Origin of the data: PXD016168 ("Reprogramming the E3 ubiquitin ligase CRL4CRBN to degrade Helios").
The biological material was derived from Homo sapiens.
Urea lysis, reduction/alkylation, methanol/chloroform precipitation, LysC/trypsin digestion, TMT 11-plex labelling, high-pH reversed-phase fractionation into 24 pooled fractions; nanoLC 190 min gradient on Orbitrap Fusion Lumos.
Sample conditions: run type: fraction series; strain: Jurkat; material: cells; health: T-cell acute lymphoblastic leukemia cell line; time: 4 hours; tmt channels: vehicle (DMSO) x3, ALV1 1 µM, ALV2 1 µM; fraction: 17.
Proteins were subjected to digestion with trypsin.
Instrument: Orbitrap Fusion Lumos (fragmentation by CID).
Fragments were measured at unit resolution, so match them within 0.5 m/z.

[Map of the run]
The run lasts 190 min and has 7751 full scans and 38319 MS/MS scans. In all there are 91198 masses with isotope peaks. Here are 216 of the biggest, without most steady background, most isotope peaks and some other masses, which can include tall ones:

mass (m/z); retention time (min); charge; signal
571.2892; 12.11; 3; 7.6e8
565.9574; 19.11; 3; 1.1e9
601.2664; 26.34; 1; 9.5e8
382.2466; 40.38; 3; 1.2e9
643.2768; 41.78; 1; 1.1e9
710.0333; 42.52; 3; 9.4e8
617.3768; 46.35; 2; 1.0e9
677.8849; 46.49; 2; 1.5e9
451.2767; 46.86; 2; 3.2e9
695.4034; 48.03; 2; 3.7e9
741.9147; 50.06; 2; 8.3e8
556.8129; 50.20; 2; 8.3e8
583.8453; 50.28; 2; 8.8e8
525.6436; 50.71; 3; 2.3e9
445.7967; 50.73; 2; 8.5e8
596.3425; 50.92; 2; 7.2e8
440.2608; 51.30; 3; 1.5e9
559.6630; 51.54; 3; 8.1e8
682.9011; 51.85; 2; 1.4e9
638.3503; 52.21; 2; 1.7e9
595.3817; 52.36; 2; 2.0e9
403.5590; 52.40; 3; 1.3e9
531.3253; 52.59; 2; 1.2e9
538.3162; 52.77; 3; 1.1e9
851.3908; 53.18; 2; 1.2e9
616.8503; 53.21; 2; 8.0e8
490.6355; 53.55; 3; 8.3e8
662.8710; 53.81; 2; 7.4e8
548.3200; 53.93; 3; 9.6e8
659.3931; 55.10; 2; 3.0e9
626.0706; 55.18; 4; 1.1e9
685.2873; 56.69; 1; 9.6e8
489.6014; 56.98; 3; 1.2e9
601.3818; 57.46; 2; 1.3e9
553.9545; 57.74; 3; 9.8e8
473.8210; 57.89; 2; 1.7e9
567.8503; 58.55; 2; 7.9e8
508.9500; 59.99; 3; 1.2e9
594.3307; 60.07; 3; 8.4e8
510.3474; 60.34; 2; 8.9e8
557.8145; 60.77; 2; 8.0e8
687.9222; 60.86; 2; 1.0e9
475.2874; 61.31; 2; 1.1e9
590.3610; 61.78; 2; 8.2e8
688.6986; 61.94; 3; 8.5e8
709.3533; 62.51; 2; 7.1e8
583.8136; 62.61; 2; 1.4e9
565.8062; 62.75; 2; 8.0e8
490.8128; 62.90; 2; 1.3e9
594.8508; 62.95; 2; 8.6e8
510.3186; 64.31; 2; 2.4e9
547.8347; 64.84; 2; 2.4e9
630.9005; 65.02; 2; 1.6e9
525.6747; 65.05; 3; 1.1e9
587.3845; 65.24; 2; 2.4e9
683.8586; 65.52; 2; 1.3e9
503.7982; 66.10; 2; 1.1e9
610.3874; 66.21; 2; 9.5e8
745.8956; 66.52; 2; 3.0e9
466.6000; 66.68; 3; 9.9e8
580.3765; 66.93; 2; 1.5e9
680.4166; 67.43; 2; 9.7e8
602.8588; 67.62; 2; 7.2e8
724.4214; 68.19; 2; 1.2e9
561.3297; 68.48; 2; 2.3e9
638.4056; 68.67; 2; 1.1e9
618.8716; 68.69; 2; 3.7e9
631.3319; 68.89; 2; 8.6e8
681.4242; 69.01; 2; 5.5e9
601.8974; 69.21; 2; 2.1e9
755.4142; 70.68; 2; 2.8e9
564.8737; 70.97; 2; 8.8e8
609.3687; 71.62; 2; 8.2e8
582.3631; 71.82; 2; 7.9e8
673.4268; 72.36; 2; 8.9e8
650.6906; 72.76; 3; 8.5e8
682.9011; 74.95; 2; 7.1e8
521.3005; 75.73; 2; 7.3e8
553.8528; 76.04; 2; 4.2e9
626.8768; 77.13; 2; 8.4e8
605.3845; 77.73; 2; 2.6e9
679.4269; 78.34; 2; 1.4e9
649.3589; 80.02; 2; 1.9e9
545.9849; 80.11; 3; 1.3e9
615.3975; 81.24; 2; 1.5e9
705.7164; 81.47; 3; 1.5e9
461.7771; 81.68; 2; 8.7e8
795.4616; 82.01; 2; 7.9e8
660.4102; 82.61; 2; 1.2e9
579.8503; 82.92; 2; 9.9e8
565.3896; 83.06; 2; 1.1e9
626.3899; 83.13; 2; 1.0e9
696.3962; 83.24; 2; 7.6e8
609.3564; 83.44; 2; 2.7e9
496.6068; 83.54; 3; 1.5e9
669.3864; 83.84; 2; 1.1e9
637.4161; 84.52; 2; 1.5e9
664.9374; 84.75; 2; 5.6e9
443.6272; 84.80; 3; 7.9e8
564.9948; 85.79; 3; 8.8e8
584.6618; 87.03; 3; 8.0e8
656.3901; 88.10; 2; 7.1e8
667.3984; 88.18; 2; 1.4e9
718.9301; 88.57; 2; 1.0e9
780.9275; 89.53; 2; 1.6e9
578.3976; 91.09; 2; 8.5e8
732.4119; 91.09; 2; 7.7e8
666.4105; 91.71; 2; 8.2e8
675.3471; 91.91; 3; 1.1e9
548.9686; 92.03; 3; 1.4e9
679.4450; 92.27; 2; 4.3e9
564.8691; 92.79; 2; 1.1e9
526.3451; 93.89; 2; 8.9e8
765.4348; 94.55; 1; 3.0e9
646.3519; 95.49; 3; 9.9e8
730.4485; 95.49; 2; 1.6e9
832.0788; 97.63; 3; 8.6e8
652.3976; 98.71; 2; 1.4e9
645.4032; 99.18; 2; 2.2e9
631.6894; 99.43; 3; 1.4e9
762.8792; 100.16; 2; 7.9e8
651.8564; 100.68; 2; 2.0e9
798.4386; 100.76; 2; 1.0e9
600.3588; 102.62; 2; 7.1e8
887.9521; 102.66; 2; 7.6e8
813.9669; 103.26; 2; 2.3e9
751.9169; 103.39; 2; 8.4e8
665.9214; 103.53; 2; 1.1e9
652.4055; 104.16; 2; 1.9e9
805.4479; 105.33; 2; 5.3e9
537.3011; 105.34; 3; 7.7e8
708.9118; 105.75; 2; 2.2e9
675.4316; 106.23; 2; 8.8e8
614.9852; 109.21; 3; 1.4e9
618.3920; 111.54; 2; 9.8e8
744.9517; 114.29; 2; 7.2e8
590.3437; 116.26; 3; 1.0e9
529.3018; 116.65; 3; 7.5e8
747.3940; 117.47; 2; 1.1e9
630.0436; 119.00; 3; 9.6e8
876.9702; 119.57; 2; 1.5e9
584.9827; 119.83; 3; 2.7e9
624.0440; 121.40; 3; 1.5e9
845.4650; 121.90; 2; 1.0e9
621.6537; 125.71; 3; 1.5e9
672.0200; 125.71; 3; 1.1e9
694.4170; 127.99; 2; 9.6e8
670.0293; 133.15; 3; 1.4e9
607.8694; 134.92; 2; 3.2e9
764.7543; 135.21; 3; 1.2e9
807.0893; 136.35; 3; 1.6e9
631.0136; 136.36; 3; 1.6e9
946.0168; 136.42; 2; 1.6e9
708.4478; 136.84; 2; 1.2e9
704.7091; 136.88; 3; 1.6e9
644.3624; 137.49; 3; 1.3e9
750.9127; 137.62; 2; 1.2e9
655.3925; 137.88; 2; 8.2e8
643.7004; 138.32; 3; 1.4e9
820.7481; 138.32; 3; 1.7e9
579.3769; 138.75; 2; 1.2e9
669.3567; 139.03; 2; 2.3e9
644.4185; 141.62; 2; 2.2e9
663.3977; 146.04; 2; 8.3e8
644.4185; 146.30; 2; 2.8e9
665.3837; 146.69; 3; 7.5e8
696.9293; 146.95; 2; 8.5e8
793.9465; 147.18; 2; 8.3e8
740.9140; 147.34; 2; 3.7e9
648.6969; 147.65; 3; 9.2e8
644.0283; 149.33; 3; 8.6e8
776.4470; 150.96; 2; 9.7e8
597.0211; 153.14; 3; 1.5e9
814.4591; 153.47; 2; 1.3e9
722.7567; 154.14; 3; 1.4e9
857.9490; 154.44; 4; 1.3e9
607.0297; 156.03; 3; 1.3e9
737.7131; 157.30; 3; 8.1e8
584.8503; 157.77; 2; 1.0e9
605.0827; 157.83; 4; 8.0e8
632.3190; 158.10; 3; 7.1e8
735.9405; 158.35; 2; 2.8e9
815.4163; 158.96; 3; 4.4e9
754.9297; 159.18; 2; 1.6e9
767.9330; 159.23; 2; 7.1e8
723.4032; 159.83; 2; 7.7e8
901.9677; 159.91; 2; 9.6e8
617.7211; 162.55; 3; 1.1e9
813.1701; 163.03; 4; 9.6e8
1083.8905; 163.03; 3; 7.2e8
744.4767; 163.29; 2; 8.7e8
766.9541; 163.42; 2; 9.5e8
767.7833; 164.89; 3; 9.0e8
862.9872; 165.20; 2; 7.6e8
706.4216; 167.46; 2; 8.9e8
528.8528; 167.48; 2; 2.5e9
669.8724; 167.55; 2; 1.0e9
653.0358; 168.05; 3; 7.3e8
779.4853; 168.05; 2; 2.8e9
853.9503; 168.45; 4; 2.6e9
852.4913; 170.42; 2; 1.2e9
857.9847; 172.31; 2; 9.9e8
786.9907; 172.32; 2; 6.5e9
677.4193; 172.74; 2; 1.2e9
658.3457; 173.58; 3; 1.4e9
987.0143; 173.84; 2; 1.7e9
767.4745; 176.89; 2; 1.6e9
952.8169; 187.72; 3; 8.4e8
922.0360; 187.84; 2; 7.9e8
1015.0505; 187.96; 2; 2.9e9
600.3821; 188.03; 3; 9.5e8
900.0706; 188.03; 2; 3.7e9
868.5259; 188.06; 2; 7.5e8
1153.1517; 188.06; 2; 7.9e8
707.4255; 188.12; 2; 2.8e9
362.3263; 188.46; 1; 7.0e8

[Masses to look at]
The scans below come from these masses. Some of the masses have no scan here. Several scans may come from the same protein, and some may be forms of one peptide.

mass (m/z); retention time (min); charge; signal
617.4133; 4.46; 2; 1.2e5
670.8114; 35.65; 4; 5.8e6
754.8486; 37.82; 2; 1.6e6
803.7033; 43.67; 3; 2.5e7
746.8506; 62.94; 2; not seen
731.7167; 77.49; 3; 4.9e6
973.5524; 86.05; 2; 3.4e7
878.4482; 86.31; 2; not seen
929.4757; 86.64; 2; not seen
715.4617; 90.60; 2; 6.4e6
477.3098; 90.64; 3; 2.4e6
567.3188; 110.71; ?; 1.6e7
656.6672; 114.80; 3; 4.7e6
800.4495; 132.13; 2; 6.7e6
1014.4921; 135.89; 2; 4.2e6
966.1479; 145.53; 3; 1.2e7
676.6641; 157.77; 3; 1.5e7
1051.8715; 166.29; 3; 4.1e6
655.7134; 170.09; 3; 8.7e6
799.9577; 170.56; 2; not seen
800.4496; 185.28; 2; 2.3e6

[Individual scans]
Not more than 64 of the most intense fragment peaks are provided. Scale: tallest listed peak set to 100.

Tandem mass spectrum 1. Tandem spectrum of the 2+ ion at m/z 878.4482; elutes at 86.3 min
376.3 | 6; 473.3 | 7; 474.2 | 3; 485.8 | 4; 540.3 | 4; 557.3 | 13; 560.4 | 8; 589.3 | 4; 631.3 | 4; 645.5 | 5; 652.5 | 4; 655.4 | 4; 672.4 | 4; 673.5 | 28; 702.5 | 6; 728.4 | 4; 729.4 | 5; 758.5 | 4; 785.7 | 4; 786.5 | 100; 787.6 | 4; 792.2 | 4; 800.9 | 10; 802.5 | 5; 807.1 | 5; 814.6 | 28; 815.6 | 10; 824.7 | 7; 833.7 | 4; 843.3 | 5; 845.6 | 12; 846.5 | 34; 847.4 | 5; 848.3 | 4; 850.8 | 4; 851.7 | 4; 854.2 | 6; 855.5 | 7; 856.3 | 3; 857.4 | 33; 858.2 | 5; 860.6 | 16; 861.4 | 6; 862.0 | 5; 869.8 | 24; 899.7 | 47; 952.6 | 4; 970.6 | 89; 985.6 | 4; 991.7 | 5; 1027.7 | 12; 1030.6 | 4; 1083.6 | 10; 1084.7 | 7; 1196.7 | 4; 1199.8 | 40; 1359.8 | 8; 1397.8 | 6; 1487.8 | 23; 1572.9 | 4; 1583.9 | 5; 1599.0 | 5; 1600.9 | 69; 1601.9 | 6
Peak labels:
- b2, 473.3
- y9 2+, 485.8
- y4-NH3, 540.3
- y4, 557.3
- b3, 560.4
- a4, 645.5
- y5, 672.4
- b4, 673.5
- y6, 729.4
- a5, 758.5
- b5, 786.5
- b5 M+1, 787.6
- y8, 857.4
- y8 M+1, 858.2
- p-H2O 2+, 869.8
- b6, 899.7
- b7-H2O, 952.6
- y9, 970.6
- b8, 1027.7
- y10, 1083.6
- b9, 1084.7
- y11, 1196.7
- b10, 1199.8
- b11, 1359.8
- y13, 1397.8
- b12, 1487.8
- a13, 1572.9
- b13-NH3, 1583.9
- b13, 1600.9
- b13 M+1, 1601.9
Assignment: [+229.1629]-ENSLILAGGDC[+57.0215]QLH
Conf.: 0.99
Other contenders: -

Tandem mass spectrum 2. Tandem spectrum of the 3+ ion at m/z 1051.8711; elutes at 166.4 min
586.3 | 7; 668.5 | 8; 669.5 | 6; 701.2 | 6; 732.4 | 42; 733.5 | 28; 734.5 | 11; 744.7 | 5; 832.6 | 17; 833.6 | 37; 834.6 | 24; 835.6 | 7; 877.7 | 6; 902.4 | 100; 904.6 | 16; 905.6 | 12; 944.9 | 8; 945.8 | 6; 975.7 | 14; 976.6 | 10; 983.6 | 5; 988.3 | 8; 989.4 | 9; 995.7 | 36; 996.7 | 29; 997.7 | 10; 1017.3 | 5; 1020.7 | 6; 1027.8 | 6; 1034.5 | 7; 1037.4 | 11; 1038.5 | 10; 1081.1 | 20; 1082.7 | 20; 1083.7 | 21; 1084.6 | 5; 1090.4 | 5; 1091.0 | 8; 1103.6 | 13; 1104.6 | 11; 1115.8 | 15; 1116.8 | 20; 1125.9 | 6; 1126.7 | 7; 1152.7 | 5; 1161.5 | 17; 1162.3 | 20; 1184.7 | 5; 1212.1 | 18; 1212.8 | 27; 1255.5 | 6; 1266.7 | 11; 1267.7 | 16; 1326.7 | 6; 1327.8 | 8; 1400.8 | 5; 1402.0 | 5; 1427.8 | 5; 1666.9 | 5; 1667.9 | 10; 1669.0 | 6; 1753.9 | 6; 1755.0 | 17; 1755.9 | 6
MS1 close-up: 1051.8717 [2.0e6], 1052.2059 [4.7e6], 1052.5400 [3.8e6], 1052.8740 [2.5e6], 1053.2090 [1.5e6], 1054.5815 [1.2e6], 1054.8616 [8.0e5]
Peak labels:
- b3, 586.3
- y14 2+, 701.2
- y6, 732.4
- y15 2+, 744.7
- b5, 832.6
- y7, 833.6
- y7 M+1, 834.6
- b14 2+, 877.7
- y8, 904.6
- y19 2+, 944.9
- y9, 975.7
- y9 M+1, 976.6
- y20 2+, 988.3
- b6, 995.7
- b6 M+1, 996.7
- b17-H2O 2+, 1017.3
- b19-H2O 2+, 1081.1
- b7, 1082.7
- b19 2+, 1090.4
- y11, 1103.6
- b20-H2O 2+, 1116.8
- b20 2+, 1125.9
- b21 2+ or y23 2+, 1161.5
- b9, 1266.7
- y14, 1400.8
- y14 M+1, 1402.0
- b13, 1666.9
- b14, 1753.9
Assignment: [+229.1629]-QEVFVYSPSPSSESPSLGAAATPIIM[+15.9949]SR
Conf.: 0.99
Other contenders: -

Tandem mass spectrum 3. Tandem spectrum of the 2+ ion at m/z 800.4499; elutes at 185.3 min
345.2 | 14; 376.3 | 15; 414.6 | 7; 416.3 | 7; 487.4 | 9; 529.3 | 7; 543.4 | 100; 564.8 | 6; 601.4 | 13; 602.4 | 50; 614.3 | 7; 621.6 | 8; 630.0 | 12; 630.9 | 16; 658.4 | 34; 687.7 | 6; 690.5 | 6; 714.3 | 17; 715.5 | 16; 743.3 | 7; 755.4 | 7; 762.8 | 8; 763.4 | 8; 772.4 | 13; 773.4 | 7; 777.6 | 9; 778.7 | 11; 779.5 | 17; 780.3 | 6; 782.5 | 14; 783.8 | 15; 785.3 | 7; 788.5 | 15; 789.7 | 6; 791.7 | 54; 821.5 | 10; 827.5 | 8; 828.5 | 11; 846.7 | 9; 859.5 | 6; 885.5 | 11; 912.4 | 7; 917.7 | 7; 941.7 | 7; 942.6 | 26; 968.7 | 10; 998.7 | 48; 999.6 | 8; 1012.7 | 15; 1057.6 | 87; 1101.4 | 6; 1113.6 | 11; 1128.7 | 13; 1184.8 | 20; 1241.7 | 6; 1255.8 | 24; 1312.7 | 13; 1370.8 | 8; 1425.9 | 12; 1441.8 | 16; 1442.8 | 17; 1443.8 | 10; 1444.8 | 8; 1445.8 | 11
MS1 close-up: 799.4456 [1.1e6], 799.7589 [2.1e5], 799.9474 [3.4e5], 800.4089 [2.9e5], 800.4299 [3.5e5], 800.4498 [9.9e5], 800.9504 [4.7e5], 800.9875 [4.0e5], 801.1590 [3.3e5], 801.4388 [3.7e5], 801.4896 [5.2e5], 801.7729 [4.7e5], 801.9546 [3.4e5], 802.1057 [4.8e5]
Peak labels:
- b1, 345.2
- b2, 416.3
- b3, 487.4
- y5, 543.4
- b4, 602.4
- y6, 658.4
- b5, 715.5
- y7-NH3, 755.4
- y7, 772.4
- y7 M+1, 773.4
- p-H2O 2+, 791.7
- b6, 828.5
- y8, 885.5
- b7, 942.6
- y9, 998.7
- y9 M+1, 999.6
- b8, 1057.6
- y10, 1113.6
- b9, 1128.7
- y11, 1184.8
- b10, 1241.7
- y12, 1255.8
- b11, 1312.7
- b12, 1425.9
Assignment: [+229.1629]-DAAN[+0.9840]LLNDALAIR
Conf.: 0.98
Other contenders: -

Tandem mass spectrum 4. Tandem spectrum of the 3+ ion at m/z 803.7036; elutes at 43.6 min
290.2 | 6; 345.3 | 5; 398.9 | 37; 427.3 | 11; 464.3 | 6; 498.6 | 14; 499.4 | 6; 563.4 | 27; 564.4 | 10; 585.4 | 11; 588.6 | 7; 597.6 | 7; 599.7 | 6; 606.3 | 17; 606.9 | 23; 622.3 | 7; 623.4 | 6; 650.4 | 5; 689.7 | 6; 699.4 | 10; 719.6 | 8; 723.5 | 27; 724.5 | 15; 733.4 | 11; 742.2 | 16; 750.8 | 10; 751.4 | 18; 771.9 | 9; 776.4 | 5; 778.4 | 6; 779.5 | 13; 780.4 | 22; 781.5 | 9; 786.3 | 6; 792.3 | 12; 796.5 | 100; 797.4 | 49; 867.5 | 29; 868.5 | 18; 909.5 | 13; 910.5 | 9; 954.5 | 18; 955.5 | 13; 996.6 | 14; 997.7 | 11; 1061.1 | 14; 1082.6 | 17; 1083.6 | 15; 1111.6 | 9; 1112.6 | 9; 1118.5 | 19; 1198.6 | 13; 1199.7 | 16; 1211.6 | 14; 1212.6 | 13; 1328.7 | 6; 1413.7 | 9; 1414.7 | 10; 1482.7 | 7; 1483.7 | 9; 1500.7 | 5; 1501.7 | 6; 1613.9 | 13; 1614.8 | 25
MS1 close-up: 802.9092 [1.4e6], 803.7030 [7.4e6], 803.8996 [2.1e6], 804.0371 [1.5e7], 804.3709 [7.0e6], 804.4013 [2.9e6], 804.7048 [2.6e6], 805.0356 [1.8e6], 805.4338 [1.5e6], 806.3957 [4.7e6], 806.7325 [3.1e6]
Peak labels:
- y2, 290.2
- y7 2+, 398.9
- y3, 427.3
- b2, 464.3
- b3, 563.4
- b3 M+1, 564.4
- y5, 585.4
- y11 2+, 599.7
- y6, 699.4
- y13-H2O 2+, 719.6
- b4, 723.5
- b4 M+1, 724.5
- b12-H2O 2+, 742.2
- b12 2+, 750.8
- y14 2+, 771.9
- y7-H2O, 778.4
- y7-NH3, 779.5
- b5, 780.4
- b5 M+1, 781.5
- y7, 796.5
- y7 M+1, 797.4
- b6, 867.5
- b6 M+1, 868.5
- y8, 909.5
- y8 M+1, 910.5
- b7, 954.5
- b7 M+1, 955.5
- y9, 996.6
- b8, 1082.6
- b8 M+1, 1083.6
- y10, 1111.6
- b19 2+, 1118.5
- y11, 1198.6
- b9, 1211.6
- b9 M+1, 1212.6
- b11, 1413.7
- b11 M+1, 1414.7
- b12-H2O, 1482.7
- b12-NH3, 1483.7
- b12, 1500.7
- b12 M+1, 1501.7
- b13, 1613.9
Assignment: [+229.1629]-FSVC[+57.0215]GSSQESDSLPNSAHDR
Conf.: 0.99
Other contenders: -

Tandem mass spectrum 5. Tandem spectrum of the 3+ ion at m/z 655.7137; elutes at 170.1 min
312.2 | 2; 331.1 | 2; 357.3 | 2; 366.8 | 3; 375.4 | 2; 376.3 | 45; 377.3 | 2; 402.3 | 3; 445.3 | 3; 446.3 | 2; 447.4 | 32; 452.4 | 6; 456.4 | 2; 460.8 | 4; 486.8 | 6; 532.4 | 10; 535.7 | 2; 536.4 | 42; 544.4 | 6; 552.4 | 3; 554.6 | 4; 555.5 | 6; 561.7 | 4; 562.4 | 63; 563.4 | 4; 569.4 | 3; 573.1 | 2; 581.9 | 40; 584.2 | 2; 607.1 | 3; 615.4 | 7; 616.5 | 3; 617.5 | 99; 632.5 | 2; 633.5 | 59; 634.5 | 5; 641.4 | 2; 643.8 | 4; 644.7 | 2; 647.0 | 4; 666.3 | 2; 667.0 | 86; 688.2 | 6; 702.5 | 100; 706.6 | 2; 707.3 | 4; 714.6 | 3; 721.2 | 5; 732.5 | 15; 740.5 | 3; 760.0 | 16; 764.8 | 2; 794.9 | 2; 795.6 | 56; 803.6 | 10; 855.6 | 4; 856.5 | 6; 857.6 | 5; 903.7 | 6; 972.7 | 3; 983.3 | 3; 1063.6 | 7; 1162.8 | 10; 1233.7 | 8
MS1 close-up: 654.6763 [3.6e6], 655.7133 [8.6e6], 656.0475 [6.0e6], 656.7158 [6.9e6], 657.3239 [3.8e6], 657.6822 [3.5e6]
Peak labels:
- y5 2+, 366.8
- y1, 376.3
- y1 M+1, 377.3
- y6 2+, 402.3
- y2, 447.4
- b2, 456.4
- y3-H2O, 544.4
- y3, 562.4
- y3 M+1, 563.4
- b3, 569.4
- b8 2+, 581.9
- y4-H2O, 615.4
- b9 2+, 617.5
- y4, 633.5
- y4 M+1, 634.5
- b10 2+, 667.0
- b11 2+, 702.5
- y5-H2O, 714.6
- y5, 732.5
- b5, 740.5
- b12 2+, 760.0
- b13 2+, 795.6
- y6, 803.6
- b6, 903.7
- b7, 1063.6
- b8, 1162.8
- b9, 1233.7
Assignment: [+229.1629]-ILLGNYC[+57.0215]VAVADAK[+229.1629]
Conf.: 0.99
Other contenders: -

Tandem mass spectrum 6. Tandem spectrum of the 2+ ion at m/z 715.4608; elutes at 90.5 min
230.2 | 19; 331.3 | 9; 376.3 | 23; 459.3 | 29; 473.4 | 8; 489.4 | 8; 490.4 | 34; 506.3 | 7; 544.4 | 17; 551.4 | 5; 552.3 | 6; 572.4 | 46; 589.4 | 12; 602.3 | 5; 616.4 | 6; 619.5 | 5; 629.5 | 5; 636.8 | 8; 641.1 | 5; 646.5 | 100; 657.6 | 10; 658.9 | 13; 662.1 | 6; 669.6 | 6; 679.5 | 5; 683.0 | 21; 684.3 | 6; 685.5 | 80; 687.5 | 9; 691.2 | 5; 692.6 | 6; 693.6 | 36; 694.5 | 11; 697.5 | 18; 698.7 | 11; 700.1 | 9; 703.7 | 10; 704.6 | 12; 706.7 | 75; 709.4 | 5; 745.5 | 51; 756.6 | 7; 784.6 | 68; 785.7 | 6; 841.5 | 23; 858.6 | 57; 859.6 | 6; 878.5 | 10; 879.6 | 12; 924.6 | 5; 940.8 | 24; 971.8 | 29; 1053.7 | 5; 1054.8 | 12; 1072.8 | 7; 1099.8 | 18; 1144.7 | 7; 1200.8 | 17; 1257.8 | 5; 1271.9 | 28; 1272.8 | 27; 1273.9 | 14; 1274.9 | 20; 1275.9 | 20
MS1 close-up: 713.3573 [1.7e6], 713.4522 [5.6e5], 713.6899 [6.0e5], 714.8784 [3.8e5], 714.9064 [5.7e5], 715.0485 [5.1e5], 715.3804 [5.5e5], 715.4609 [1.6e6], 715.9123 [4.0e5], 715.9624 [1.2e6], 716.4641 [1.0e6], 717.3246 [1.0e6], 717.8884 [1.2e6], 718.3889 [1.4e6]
Peak labels:
- b1, 331.3
- y1, 376.3
- b2, 459.3
- y2-NH3, 473.4
- y2, 490.4
- a3, 544.4
- b3, 572.4
- y3, 589.4
- y4-NH3, 629.5
- y4, 646.5
- b4, 685.5
- p-H2O 2+, 706.7
- y5, 745.5
- a5, 756.6
- b5, 784.6
- b5 M+1, 785.7
- b6, 841.5
- y6, 858.6
- y6 M+1, 859.6
- b7, 940.8
- y7, 971.8
- b8, 1054.8
- y8, 1099.8
Assignment: [+229.1629]-TQILVGVNK[+229.1629]
Conf.: 0.99
Other contenders: -

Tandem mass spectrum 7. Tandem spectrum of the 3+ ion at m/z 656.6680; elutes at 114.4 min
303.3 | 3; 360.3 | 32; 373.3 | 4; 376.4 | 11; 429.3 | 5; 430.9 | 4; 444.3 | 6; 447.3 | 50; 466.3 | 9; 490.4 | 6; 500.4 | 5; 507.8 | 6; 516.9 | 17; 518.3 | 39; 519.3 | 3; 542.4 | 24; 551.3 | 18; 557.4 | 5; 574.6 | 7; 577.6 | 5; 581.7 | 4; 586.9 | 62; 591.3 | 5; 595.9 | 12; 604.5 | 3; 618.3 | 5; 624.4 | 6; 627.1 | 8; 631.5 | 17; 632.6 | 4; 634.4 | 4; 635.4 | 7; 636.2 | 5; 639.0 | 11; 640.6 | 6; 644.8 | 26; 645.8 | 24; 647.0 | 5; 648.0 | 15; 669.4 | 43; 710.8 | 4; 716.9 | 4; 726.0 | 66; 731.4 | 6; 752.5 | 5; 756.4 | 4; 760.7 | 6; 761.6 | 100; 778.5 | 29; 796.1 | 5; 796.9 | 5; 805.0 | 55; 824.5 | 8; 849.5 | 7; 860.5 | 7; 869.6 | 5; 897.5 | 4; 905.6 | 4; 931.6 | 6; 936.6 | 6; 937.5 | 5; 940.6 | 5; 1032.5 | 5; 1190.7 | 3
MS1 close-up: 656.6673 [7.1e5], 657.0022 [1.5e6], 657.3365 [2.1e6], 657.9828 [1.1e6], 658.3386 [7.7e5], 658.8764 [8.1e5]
Peak labels:
- y2, 303.3
- y3, 360.3
- y4-H2O, 429.3
- y4, 447.3
- b7 2+, 466.3
- y5-H2O, 500.4
- b8 2+, 516.9
- y5, 518.3
- b9-H2O 2+, 551.3
- b10-H2O 2+, 586.9
- b10 2+, 595.9
- b4, 618.3
- y6, 631.5
- y6 M+1, 632.6
- b11 2+, 669.4
- b12 2+, 726.0
- b5, 731.4
- b13-H2O 2+, 752.5
- b13 2+, 761.6
- y7, 778.5
- b14 2+, 805.0
- b15-H2O 2+, 824.5
- y8, 849.5
- b6, 860.5
- b16 2+, 897.5
- b7, 931.6
- y9, 936.6
- b8, 1032.5
- b10, 1190.7
Assignment: [+229.1629]-N[+0.9840]SGELEATSAFLASGQR
Conf.: 0.98
Other contenders: -

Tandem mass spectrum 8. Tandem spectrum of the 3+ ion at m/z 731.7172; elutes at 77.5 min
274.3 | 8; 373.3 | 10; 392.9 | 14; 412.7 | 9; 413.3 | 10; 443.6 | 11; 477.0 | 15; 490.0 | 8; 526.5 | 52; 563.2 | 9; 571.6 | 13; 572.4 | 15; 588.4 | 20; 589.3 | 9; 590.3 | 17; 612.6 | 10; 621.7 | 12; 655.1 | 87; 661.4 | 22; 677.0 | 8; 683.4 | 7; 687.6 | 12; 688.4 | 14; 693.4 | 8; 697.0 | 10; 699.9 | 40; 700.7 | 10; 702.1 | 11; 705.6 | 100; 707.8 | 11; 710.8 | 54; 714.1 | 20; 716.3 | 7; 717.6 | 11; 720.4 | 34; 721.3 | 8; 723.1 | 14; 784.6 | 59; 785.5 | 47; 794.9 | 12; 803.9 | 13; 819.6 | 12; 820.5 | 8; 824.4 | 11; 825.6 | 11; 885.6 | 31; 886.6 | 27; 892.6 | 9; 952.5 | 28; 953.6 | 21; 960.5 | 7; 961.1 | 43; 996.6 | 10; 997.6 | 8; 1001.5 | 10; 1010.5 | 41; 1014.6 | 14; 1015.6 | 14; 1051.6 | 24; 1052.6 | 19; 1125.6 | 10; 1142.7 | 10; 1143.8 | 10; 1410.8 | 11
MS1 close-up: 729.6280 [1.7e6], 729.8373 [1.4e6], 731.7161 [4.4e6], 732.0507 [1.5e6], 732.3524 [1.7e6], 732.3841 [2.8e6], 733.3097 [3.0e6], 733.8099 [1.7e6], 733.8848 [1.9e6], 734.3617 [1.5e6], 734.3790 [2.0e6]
Peak labels:
- y2, 274.3
- y3, 373.3
- y7 2+, 392.9
- y8 2+, 443.6
- b7 2+, 477.0
- b8 2+, 526.5
- y5, 588.4
- y5 M+1, 589.3
- b4, 590.3
- y11 2+, 621.7
- b10 2+, 655.1
- b5, 661.4
- b11 2+, 705.6
- y7, 784.6
- b6, 824.4
- y8, 885.6
- b7, 952.5
- b7 M+1, 953.6
- b16 2+, 960.5
- y9-H2O, 996.6
- y9, 1014.6
- b8, 1051.6
- b8 M+1, 1052.6
- y10-NH3, 1125.6
- y10, 1142.7
Assignment: [+229.1629]-DGTSAYQVQETPVSQVVR
Conf.: 0.99
Other contenders: -

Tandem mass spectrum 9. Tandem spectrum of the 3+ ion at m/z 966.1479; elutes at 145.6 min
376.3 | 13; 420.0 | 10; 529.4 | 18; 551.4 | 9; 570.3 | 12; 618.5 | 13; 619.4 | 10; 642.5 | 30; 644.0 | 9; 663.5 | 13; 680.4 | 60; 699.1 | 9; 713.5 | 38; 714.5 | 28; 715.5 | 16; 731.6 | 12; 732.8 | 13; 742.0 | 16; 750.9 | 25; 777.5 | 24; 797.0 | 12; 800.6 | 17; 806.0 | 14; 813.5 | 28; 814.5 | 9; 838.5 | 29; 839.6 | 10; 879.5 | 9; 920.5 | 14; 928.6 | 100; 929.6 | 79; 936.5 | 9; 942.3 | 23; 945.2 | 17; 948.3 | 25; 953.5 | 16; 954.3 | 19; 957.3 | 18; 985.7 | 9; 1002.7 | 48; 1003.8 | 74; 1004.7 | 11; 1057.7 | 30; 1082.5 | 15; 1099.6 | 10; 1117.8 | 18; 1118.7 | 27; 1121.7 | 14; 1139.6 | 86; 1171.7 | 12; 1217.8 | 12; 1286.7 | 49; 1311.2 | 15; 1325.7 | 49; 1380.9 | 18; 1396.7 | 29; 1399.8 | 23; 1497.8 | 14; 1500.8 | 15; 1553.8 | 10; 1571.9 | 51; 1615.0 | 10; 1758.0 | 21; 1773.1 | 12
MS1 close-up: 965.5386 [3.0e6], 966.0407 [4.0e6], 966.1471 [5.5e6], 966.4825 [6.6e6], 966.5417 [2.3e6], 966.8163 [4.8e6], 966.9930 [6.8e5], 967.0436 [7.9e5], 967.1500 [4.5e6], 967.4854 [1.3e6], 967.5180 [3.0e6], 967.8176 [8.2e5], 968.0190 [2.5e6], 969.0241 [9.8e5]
Peak labels:
- y8 2+, 420.0
- b3, 529.4
- b4, 642.5
- b12 2+, 644.0
- y12 2+, 663.5
- y6, 680.4
- y13 2+, 699.1
- b5, 713.5
- b14-H2O 2+, 742.0
- b14 2+, 750.9
- b15-H2O 2+, 777.5
- y15-H2O 2+, 797.0
- b6, 800.6
- y15 2+, 806.0
- y8, 838.5
- y8 M+1, 839.6
- b16 2+, 879.5
- y18 2+, 920.5
- b8, 928.6
- y9-NH3, 936.5
- y9, 953.5
- b9, 1057.7
- y10, 1082.5
- y11-H2O, 1121.7
- y11, 1139.6
- b11, 1171.7
- b12, 1286.7
- b25 2+, 1311.2
- y12, 1325.7
- y13, 1396.7
- b13, 1399.8
- y14, 1497.8
- b14, 1500.8
- b15-H2O, 1553.8
- b15, 1571.9
- b16, 1758.0
Assignment: [+229.1629]-EGLLASGAEGGDLTAWGEDGTPLGHTR
Conf.: 0.99
Other contenders: -

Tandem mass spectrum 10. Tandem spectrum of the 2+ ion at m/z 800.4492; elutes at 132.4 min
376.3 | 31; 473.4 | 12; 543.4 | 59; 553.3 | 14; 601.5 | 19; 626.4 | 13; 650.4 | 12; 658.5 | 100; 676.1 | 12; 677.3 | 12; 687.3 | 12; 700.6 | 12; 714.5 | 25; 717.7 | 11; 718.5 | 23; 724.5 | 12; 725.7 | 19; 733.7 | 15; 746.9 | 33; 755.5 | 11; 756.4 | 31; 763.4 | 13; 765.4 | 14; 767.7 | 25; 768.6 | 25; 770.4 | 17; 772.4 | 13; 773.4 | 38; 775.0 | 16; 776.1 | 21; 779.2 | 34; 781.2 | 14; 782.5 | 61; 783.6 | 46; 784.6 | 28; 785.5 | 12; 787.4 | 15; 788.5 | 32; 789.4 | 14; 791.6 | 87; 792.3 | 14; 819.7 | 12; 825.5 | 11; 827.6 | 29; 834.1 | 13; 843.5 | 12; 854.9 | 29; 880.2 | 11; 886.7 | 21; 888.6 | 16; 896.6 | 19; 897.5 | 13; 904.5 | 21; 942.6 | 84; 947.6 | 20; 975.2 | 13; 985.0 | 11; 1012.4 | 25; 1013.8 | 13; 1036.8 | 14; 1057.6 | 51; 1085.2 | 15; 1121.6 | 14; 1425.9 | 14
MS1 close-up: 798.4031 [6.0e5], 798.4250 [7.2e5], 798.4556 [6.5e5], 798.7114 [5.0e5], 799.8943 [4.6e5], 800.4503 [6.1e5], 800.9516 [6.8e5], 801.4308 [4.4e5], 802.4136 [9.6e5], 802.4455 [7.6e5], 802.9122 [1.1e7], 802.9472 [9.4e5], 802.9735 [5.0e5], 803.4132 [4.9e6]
The same precursor as scan 3, but 53 min earlier. A modification may sit on another residue here, which would move the fragments between the two sites. Shared peaks include scan 3's b7, b8, b12, y5 and y6.
Peak labels:
- y5, 543.4
- b4, 601.5
- y6, 658.5
- b5, 714.5
- y7-H2O, 755.5
- y7-NH3, 756.4
- y7, 773.4
- p-H2O 2+, 791.6
- b6, 827.6
- y8, 886.7
- b7, 942.6
- b8, 1057.6
- b12, 1425.9
Assignment: [+229.1629]-DAANLLN[+0.9840]DALAIR
Conf.: 0.99
Other contenders: -

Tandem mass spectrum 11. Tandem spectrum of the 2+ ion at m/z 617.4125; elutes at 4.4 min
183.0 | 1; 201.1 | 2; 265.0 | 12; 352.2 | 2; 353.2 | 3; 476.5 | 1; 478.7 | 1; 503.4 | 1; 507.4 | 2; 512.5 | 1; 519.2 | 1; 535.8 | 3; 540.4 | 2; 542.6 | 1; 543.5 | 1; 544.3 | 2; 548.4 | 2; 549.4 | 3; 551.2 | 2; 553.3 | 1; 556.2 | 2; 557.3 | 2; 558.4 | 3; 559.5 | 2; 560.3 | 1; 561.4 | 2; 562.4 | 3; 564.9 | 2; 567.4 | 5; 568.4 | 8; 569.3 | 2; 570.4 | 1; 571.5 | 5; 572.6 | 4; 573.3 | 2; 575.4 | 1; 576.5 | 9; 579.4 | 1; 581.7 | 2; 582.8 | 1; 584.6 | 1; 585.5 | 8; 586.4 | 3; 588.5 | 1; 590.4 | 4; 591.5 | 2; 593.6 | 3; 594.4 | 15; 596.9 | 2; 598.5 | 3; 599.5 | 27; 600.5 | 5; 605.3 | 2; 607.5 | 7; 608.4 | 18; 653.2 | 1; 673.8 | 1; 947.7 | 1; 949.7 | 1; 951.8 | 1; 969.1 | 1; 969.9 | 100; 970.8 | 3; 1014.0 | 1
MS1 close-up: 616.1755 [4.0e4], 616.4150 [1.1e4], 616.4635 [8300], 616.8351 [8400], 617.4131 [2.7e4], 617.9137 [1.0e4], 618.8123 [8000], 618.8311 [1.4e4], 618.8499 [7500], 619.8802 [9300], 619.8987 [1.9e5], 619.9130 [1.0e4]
Peak labels: no ion series assigned
Assignment: not identified

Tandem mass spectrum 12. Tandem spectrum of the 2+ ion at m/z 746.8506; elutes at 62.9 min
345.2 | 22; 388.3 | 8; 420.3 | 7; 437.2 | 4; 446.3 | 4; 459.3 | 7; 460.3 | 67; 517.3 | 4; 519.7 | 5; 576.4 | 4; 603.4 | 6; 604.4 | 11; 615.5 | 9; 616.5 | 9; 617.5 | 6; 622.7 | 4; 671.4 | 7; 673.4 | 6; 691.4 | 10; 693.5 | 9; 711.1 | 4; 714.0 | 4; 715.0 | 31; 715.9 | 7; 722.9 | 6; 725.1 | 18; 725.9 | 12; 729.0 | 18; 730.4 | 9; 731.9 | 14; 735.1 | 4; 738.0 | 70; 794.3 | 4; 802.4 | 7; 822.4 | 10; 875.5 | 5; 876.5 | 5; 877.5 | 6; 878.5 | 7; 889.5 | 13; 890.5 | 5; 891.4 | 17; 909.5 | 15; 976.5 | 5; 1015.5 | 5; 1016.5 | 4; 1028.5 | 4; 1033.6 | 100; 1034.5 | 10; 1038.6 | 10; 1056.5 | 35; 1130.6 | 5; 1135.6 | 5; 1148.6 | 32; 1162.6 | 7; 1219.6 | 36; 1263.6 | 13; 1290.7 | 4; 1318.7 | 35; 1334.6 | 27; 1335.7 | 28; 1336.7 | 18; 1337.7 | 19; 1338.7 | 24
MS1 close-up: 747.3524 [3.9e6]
Peak labels:
- b1, 345.2
- y3-NH3, 420.3
- b2, 460.3
- b3, 517.3
- a4, 576.4
- b4, 604.4
- y5, 671.4
- b5-H2O, 673.4
- b5, 691.4
- p-H2O 2+, 738.0
- y6, 802.4
- b6, 822.4
- y7, 889.5
- y7 M+1, 890.5
- b7-H2O, 891.4
- b7, 909.5
- y8, 976.5
- y9-H2O, 1015.5
- y9, 1033.6
- y9 M+1, 1034.5
- b8-H2O, 1038.6
- b8, 1056.5
- y10-H2O, 1130.6
- y10, 1148.6
- b9, 1219.6
- a10, 1290.7
- b10, 1318.7
Assignment: [+229.1629]-DDGSSMSFYVR
Conf.: 0.99
Other contenders: -

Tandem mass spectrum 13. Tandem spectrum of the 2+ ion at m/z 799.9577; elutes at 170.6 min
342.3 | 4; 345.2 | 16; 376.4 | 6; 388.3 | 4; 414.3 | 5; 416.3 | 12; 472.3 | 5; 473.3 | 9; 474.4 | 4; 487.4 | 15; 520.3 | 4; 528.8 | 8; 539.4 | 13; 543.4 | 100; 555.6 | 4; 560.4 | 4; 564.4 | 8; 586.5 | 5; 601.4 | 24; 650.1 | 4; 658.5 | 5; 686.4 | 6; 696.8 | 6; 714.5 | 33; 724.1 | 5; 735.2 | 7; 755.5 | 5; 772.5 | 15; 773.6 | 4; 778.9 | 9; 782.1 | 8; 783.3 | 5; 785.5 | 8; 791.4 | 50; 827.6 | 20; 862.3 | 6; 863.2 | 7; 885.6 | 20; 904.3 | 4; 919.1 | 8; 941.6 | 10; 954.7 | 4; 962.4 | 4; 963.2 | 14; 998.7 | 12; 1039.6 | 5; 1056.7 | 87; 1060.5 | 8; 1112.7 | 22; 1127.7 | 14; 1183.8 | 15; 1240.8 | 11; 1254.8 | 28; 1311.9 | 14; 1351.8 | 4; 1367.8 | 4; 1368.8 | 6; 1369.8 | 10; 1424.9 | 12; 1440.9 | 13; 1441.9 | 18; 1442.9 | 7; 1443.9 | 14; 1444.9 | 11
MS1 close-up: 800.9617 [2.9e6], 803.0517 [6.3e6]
Compared with scan 10, this peptide measures about 0.98 Da lighter. Shared peaks include that scan's b4, b5, b6, y5 and y6.
Peak labels:
- y3-NH3, 342.3
- b1, 345.2
- a2, 388.3
- b2, 416.3
- y4, 472.3
- b3, 487.4
- y5, 543.4
- b4, 601.4
- y6, 658.5
- a5, 686.4
- b5, 714.5
- y7-NH3, 755.5
- y7, 772.5
- y7 M+1, 773.6
- p-H2O 2+, 791.4
- b6, 827.6
- y8, 885.6
- b7, 941.6
- y9, 998.7
- b8-NH3, 1039.6
- b8, 1056.7
- y10, 1112.7
- b9, 1127.7
- y11, 1183.8
- b10, 1240.8
- y12, 1254.8
- b11, 1311.9
- b12, 1424.9
Assignment: [+229.1629]-DAANLLNDALAIR
Conf.: 0.99
Other contenders: -

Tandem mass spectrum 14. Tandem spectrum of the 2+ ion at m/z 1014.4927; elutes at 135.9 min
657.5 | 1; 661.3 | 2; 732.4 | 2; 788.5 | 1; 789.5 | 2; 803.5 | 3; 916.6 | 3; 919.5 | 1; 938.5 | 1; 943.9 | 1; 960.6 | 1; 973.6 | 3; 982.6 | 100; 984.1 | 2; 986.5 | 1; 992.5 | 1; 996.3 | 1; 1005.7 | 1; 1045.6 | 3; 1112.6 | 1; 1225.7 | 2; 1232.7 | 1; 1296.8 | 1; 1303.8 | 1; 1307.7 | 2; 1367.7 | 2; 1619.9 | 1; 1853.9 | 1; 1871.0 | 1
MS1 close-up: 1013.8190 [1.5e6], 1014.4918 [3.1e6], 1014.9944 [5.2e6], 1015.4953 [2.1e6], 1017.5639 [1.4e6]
Peak labels:
- b6, 732.4
- b7, 803.5
- b8, 916.6
- b9, 1045.6
- b16, 1853.9
Assignment: [+229.1629]-DTSGAAALEMMSQAM[+15.9949]IR
Conf.: 0.60
Other contenders: [+229.1629]-DTSGAAALEMM[+15.9949]SQAMIR (0.15); [+229.1629]-DTSGAAALEM[+15.9949]MSQAMIR (0.15)
Too few site-determining ions to place the modification firmly.

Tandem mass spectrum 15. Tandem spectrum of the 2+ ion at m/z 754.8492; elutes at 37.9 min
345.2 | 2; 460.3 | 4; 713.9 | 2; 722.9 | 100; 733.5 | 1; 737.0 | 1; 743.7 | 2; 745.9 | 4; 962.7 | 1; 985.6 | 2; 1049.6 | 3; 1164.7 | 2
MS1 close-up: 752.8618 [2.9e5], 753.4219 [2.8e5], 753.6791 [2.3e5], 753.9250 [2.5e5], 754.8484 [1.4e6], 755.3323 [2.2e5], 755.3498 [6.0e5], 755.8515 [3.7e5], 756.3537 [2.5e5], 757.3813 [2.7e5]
Against scan 12, this peptide measures about 16.00 Da heavier. Shared peaks include that scan's b1 and b2. Moved by the same mass: scan 12's y9 to 1049.6.
Peak labels:
- b1, 345.2
- b2, 460.3
- p-H2O 2+, 745.9
- y9, 1049.6
Assignment: [+229.1629]-DDGSSM[+15.9949]SFYVR
Conf.: 0.60
Other contenders: -

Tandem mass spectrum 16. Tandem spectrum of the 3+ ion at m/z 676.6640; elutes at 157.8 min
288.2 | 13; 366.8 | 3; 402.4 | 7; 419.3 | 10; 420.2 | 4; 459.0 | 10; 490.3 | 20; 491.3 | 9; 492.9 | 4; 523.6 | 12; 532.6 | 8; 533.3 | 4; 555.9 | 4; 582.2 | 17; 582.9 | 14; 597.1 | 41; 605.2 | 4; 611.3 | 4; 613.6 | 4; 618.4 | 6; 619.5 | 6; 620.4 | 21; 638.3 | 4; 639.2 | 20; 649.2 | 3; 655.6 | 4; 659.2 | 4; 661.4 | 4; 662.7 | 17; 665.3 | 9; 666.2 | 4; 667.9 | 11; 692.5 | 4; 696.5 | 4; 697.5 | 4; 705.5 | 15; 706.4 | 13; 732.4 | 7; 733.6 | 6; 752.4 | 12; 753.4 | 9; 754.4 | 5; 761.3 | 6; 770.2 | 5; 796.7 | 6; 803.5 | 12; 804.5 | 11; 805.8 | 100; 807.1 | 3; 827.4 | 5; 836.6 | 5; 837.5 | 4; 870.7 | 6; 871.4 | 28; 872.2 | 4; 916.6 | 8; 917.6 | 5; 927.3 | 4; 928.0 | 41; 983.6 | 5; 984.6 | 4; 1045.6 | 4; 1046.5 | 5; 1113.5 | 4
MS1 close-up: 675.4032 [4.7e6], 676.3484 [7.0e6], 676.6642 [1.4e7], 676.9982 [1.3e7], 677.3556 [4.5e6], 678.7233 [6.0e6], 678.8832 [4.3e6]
Peak labels:
- y2, 288.2
- y3, 419.3
- b8 2+, 459.0
- y4, 490.3
- b9 2+, 523.6
- b3, 533.3
- b10 2+, 597.1
- y10 2+, 613.6
- y5, 618.4
- b5, 661.4
- b11 2+, 662.7
- y6, 705.5
- b6, 732.4
- b7, 803.5
- b14 2+, 805.8
- y7, 836.6
- b8, 916.6
- b8 M+1, 917.6
- y8, 983.6
- b9, 1045.6
Assignment: [+229.1629]-DTSGAAALEM[+15.9949]MSQAMIR
Conf.: 0.95
Other contenders: -

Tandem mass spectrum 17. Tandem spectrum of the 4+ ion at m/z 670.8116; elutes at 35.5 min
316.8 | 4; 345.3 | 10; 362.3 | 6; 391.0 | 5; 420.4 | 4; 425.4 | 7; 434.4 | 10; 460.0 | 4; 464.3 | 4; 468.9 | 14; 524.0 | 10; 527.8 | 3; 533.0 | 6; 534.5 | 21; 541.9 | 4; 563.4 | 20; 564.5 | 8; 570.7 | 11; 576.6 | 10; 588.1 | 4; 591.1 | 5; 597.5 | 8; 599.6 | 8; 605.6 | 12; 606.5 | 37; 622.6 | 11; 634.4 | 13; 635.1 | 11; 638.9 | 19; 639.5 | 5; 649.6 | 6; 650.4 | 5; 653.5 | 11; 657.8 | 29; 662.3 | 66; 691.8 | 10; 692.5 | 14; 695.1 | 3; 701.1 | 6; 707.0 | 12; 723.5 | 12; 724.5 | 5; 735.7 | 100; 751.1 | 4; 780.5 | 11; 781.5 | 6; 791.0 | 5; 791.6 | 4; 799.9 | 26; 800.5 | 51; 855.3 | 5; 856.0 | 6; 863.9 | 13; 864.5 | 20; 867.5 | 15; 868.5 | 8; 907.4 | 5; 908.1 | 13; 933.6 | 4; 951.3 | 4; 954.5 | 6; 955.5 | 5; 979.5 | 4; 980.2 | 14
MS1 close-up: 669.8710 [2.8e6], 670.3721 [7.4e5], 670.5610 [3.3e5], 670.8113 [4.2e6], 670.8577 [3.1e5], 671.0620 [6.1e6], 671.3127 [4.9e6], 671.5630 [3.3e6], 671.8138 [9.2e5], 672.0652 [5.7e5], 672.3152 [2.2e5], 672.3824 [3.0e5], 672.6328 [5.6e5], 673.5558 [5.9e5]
Relative to scan 4, the neutral mass is about 271.13 Da heavier. The peaks in common include scan 4's b2, b3, b4, b5, b6 and b7. Shifted by that mass, divided by the ion's charge: scan 4's y7 2+ to 534.5 (y9 2+ here), y11 2+ to 735.7 (y13 2+ here).
Peak labels:
- b2, 464.3
- y9 2+, 534.5
- b3, 563.4
- b3 M+1, 564.5
- y15 3+, 576.6
- y16 3+, 605.6
- b9 2+, 606.5
- y11 2+ or y17 3+, 634.4
- y18 3+, 653.5
- y12 2+, 691.8
- b4, 723.5
- b4 M+1, 724.5
- y13 2+, 735.7
- b5, 780.5
- b5 M+1, 781.5
- y14 2+, 799.9
- y15 2+, 863.9
- b6, 867.5
- b6 M+1, 868.5
- b7, 954.5
- b7 M+1, 955.5
Assignment: [+229.1629]-FSVC[+57.0215]GSSQESDSLPNSAHDRDR
Conf.: 0.99
Other contenders: -

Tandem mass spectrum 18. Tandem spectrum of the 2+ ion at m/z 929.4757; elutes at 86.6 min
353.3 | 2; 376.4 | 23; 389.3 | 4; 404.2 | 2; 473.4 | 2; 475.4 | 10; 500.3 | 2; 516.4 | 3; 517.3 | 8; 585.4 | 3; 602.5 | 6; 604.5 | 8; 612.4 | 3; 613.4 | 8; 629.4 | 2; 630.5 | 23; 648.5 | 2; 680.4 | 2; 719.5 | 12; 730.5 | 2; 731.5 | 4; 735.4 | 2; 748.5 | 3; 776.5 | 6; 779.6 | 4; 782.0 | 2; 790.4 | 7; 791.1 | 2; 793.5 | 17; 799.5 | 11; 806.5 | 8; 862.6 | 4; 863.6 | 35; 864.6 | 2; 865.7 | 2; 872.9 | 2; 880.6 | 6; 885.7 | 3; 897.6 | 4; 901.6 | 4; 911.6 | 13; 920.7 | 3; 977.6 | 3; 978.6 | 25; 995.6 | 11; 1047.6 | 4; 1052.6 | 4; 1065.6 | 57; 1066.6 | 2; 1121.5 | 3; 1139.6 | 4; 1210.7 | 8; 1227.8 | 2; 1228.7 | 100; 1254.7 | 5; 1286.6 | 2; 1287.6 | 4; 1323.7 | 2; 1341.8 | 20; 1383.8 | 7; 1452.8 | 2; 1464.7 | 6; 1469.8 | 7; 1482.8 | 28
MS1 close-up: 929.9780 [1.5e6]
Peak labels:
- y1, 376.4
- b3, 389.3
- y2, 475.4
- b4-NH3, 500.3
- b4, 517.3
- a5, 602.5
- y3, 604.5
- b5-H2O, 612.4
- b5-NH3, 613.4
- b5, 630.5
- y4, 719.5
- b6-NH3, 776.5
- b6, 793.5
- y12 2+, 799.5
- y5, 806.5
- b7-H2O, 862.6
- y6, 863.6
- y6 M+1, 864.6
- b7, 880.6
- p-H2O 2+, 920.7
- b8-H2O, 977.6
- y7, 978.6
- b8, 995.6
- y8-H2O, 1047.6
- b9, 1052.6
- y8, 1065.6
- y8 M+1, 1066.6
- b10-H2O, 1121.5
- b10, 1139.6
- y9-H2O, 1210.7
- y9, 1228.7
- b11, 1254.7
- y10-H2O, 1323.7
- y10, 1341.8
- b12, 1383.8
- y11-NH3, 1452.8
- b13-H2O, 1464.7
- y11, 1469.8
- b13, 1482.8
Assignment: LFQQIYSDGSDEVK[+229.1629]
Conf.: 0.99
Other contenders: -

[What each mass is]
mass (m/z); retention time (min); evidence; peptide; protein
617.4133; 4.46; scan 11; unassigned; -
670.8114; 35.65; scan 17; [+229.1629]-FSVC[+57.0215]GSSQESDSLPNSAHDRDR; FIGNL1
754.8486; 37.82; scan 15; [+229.1629]-DDGSSM[+15.9949]SFYVR (uncertain); TERF2IP, if the peptide is right
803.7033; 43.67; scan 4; [+229.1629]-FSVC[+57.0215]GSSQESDSLPNSAHDR; FIGNL1
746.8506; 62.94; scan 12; [+229.1629]-DDGSSMSFYVR; TERF2IP
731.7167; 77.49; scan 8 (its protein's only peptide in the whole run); [+229.1629]-DGTSAYQVQETPVSQVVR; N4BP2 (rests on one peptide)
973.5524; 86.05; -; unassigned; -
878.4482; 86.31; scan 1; [+229.1629]-ENSLILAGGDC[+57.0215]QLH; THOC6
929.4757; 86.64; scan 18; LFQQIYSDGSDEVK[+229.1629]; SUGT1
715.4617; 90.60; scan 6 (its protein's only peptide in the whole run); [+229.1629]-TQILVGVNK[+229.1629]; BCHE (rests on one peptide)
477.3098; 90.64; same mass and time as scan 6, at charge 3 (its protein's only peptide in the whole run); [+229.1629]-TQILVGVNK[+229.1629]; BCHE (rests on one peptide)
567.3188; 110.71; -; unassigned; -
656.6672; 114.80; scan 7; [+229.1629]-N[+0.9840]SGELEATSAFLASGQR; TERF2IP
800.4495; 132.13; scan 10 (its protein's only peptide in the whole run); [+229.1629]-DAANLLN[+0.9840]DALAIR; KLC1 (rests on one peptide)
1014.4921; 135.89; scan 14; [+229.1629]-DTSGAAALEMMSQAM[+15.9949]IR (site uncertain); PAF1
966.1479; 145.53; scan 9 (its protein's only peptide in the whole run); [+229.1629]-EGLLASGAEGGDLTAWGEDGTPLGHTR; WDR53 (rests on one peptide)
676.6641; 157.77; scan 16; [+229.1629]-DTSGAAALEM[+15.9949]MSQAMIR; PAF1
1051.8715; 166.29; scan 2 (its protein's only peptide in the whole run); [+229.1629]-QEVFVYSPSPSSESPSLGAAATPIIM[+15.9949]SR; RAP1GAP2 (rests on one peptide)
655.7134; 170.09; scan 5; [+229.1629]-ILLGNYC[+57.0215]VAVADAK[+229.1629]; SUGT1
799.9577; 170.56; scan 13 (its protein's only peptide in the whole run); [+229.1629]-DAANLLNDALAIR; KLC1 (rests on one peptide)
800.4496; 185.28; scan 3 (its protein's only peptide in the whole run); [+229.1629]-DAAN[+0.9840]LLNDALAIR; KLC1 (rests on one peptide)

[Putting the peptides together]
- Scans 4 and 17: 2 peptides of Fidgetin-like protein 1 (FIGNL1, Q6PIW4). These scans cover residues 151-172 of its 674 residues.
- Scans 5 and 18: 2 peptides of Protein SGT1 homolog (SUGT1, Q9Y2Z0). These scans cover residues 56-69 and 312-325 of its 365 residues.
- Scans 7 and 12: 2 peptides of Telomeric repeat-binding factor 2-interacting protein 1 (TERF2IP, Q9NYB0). These scans cover residues 24-34 and 339-355 of its 399 residues. Scan 15 may belong here too.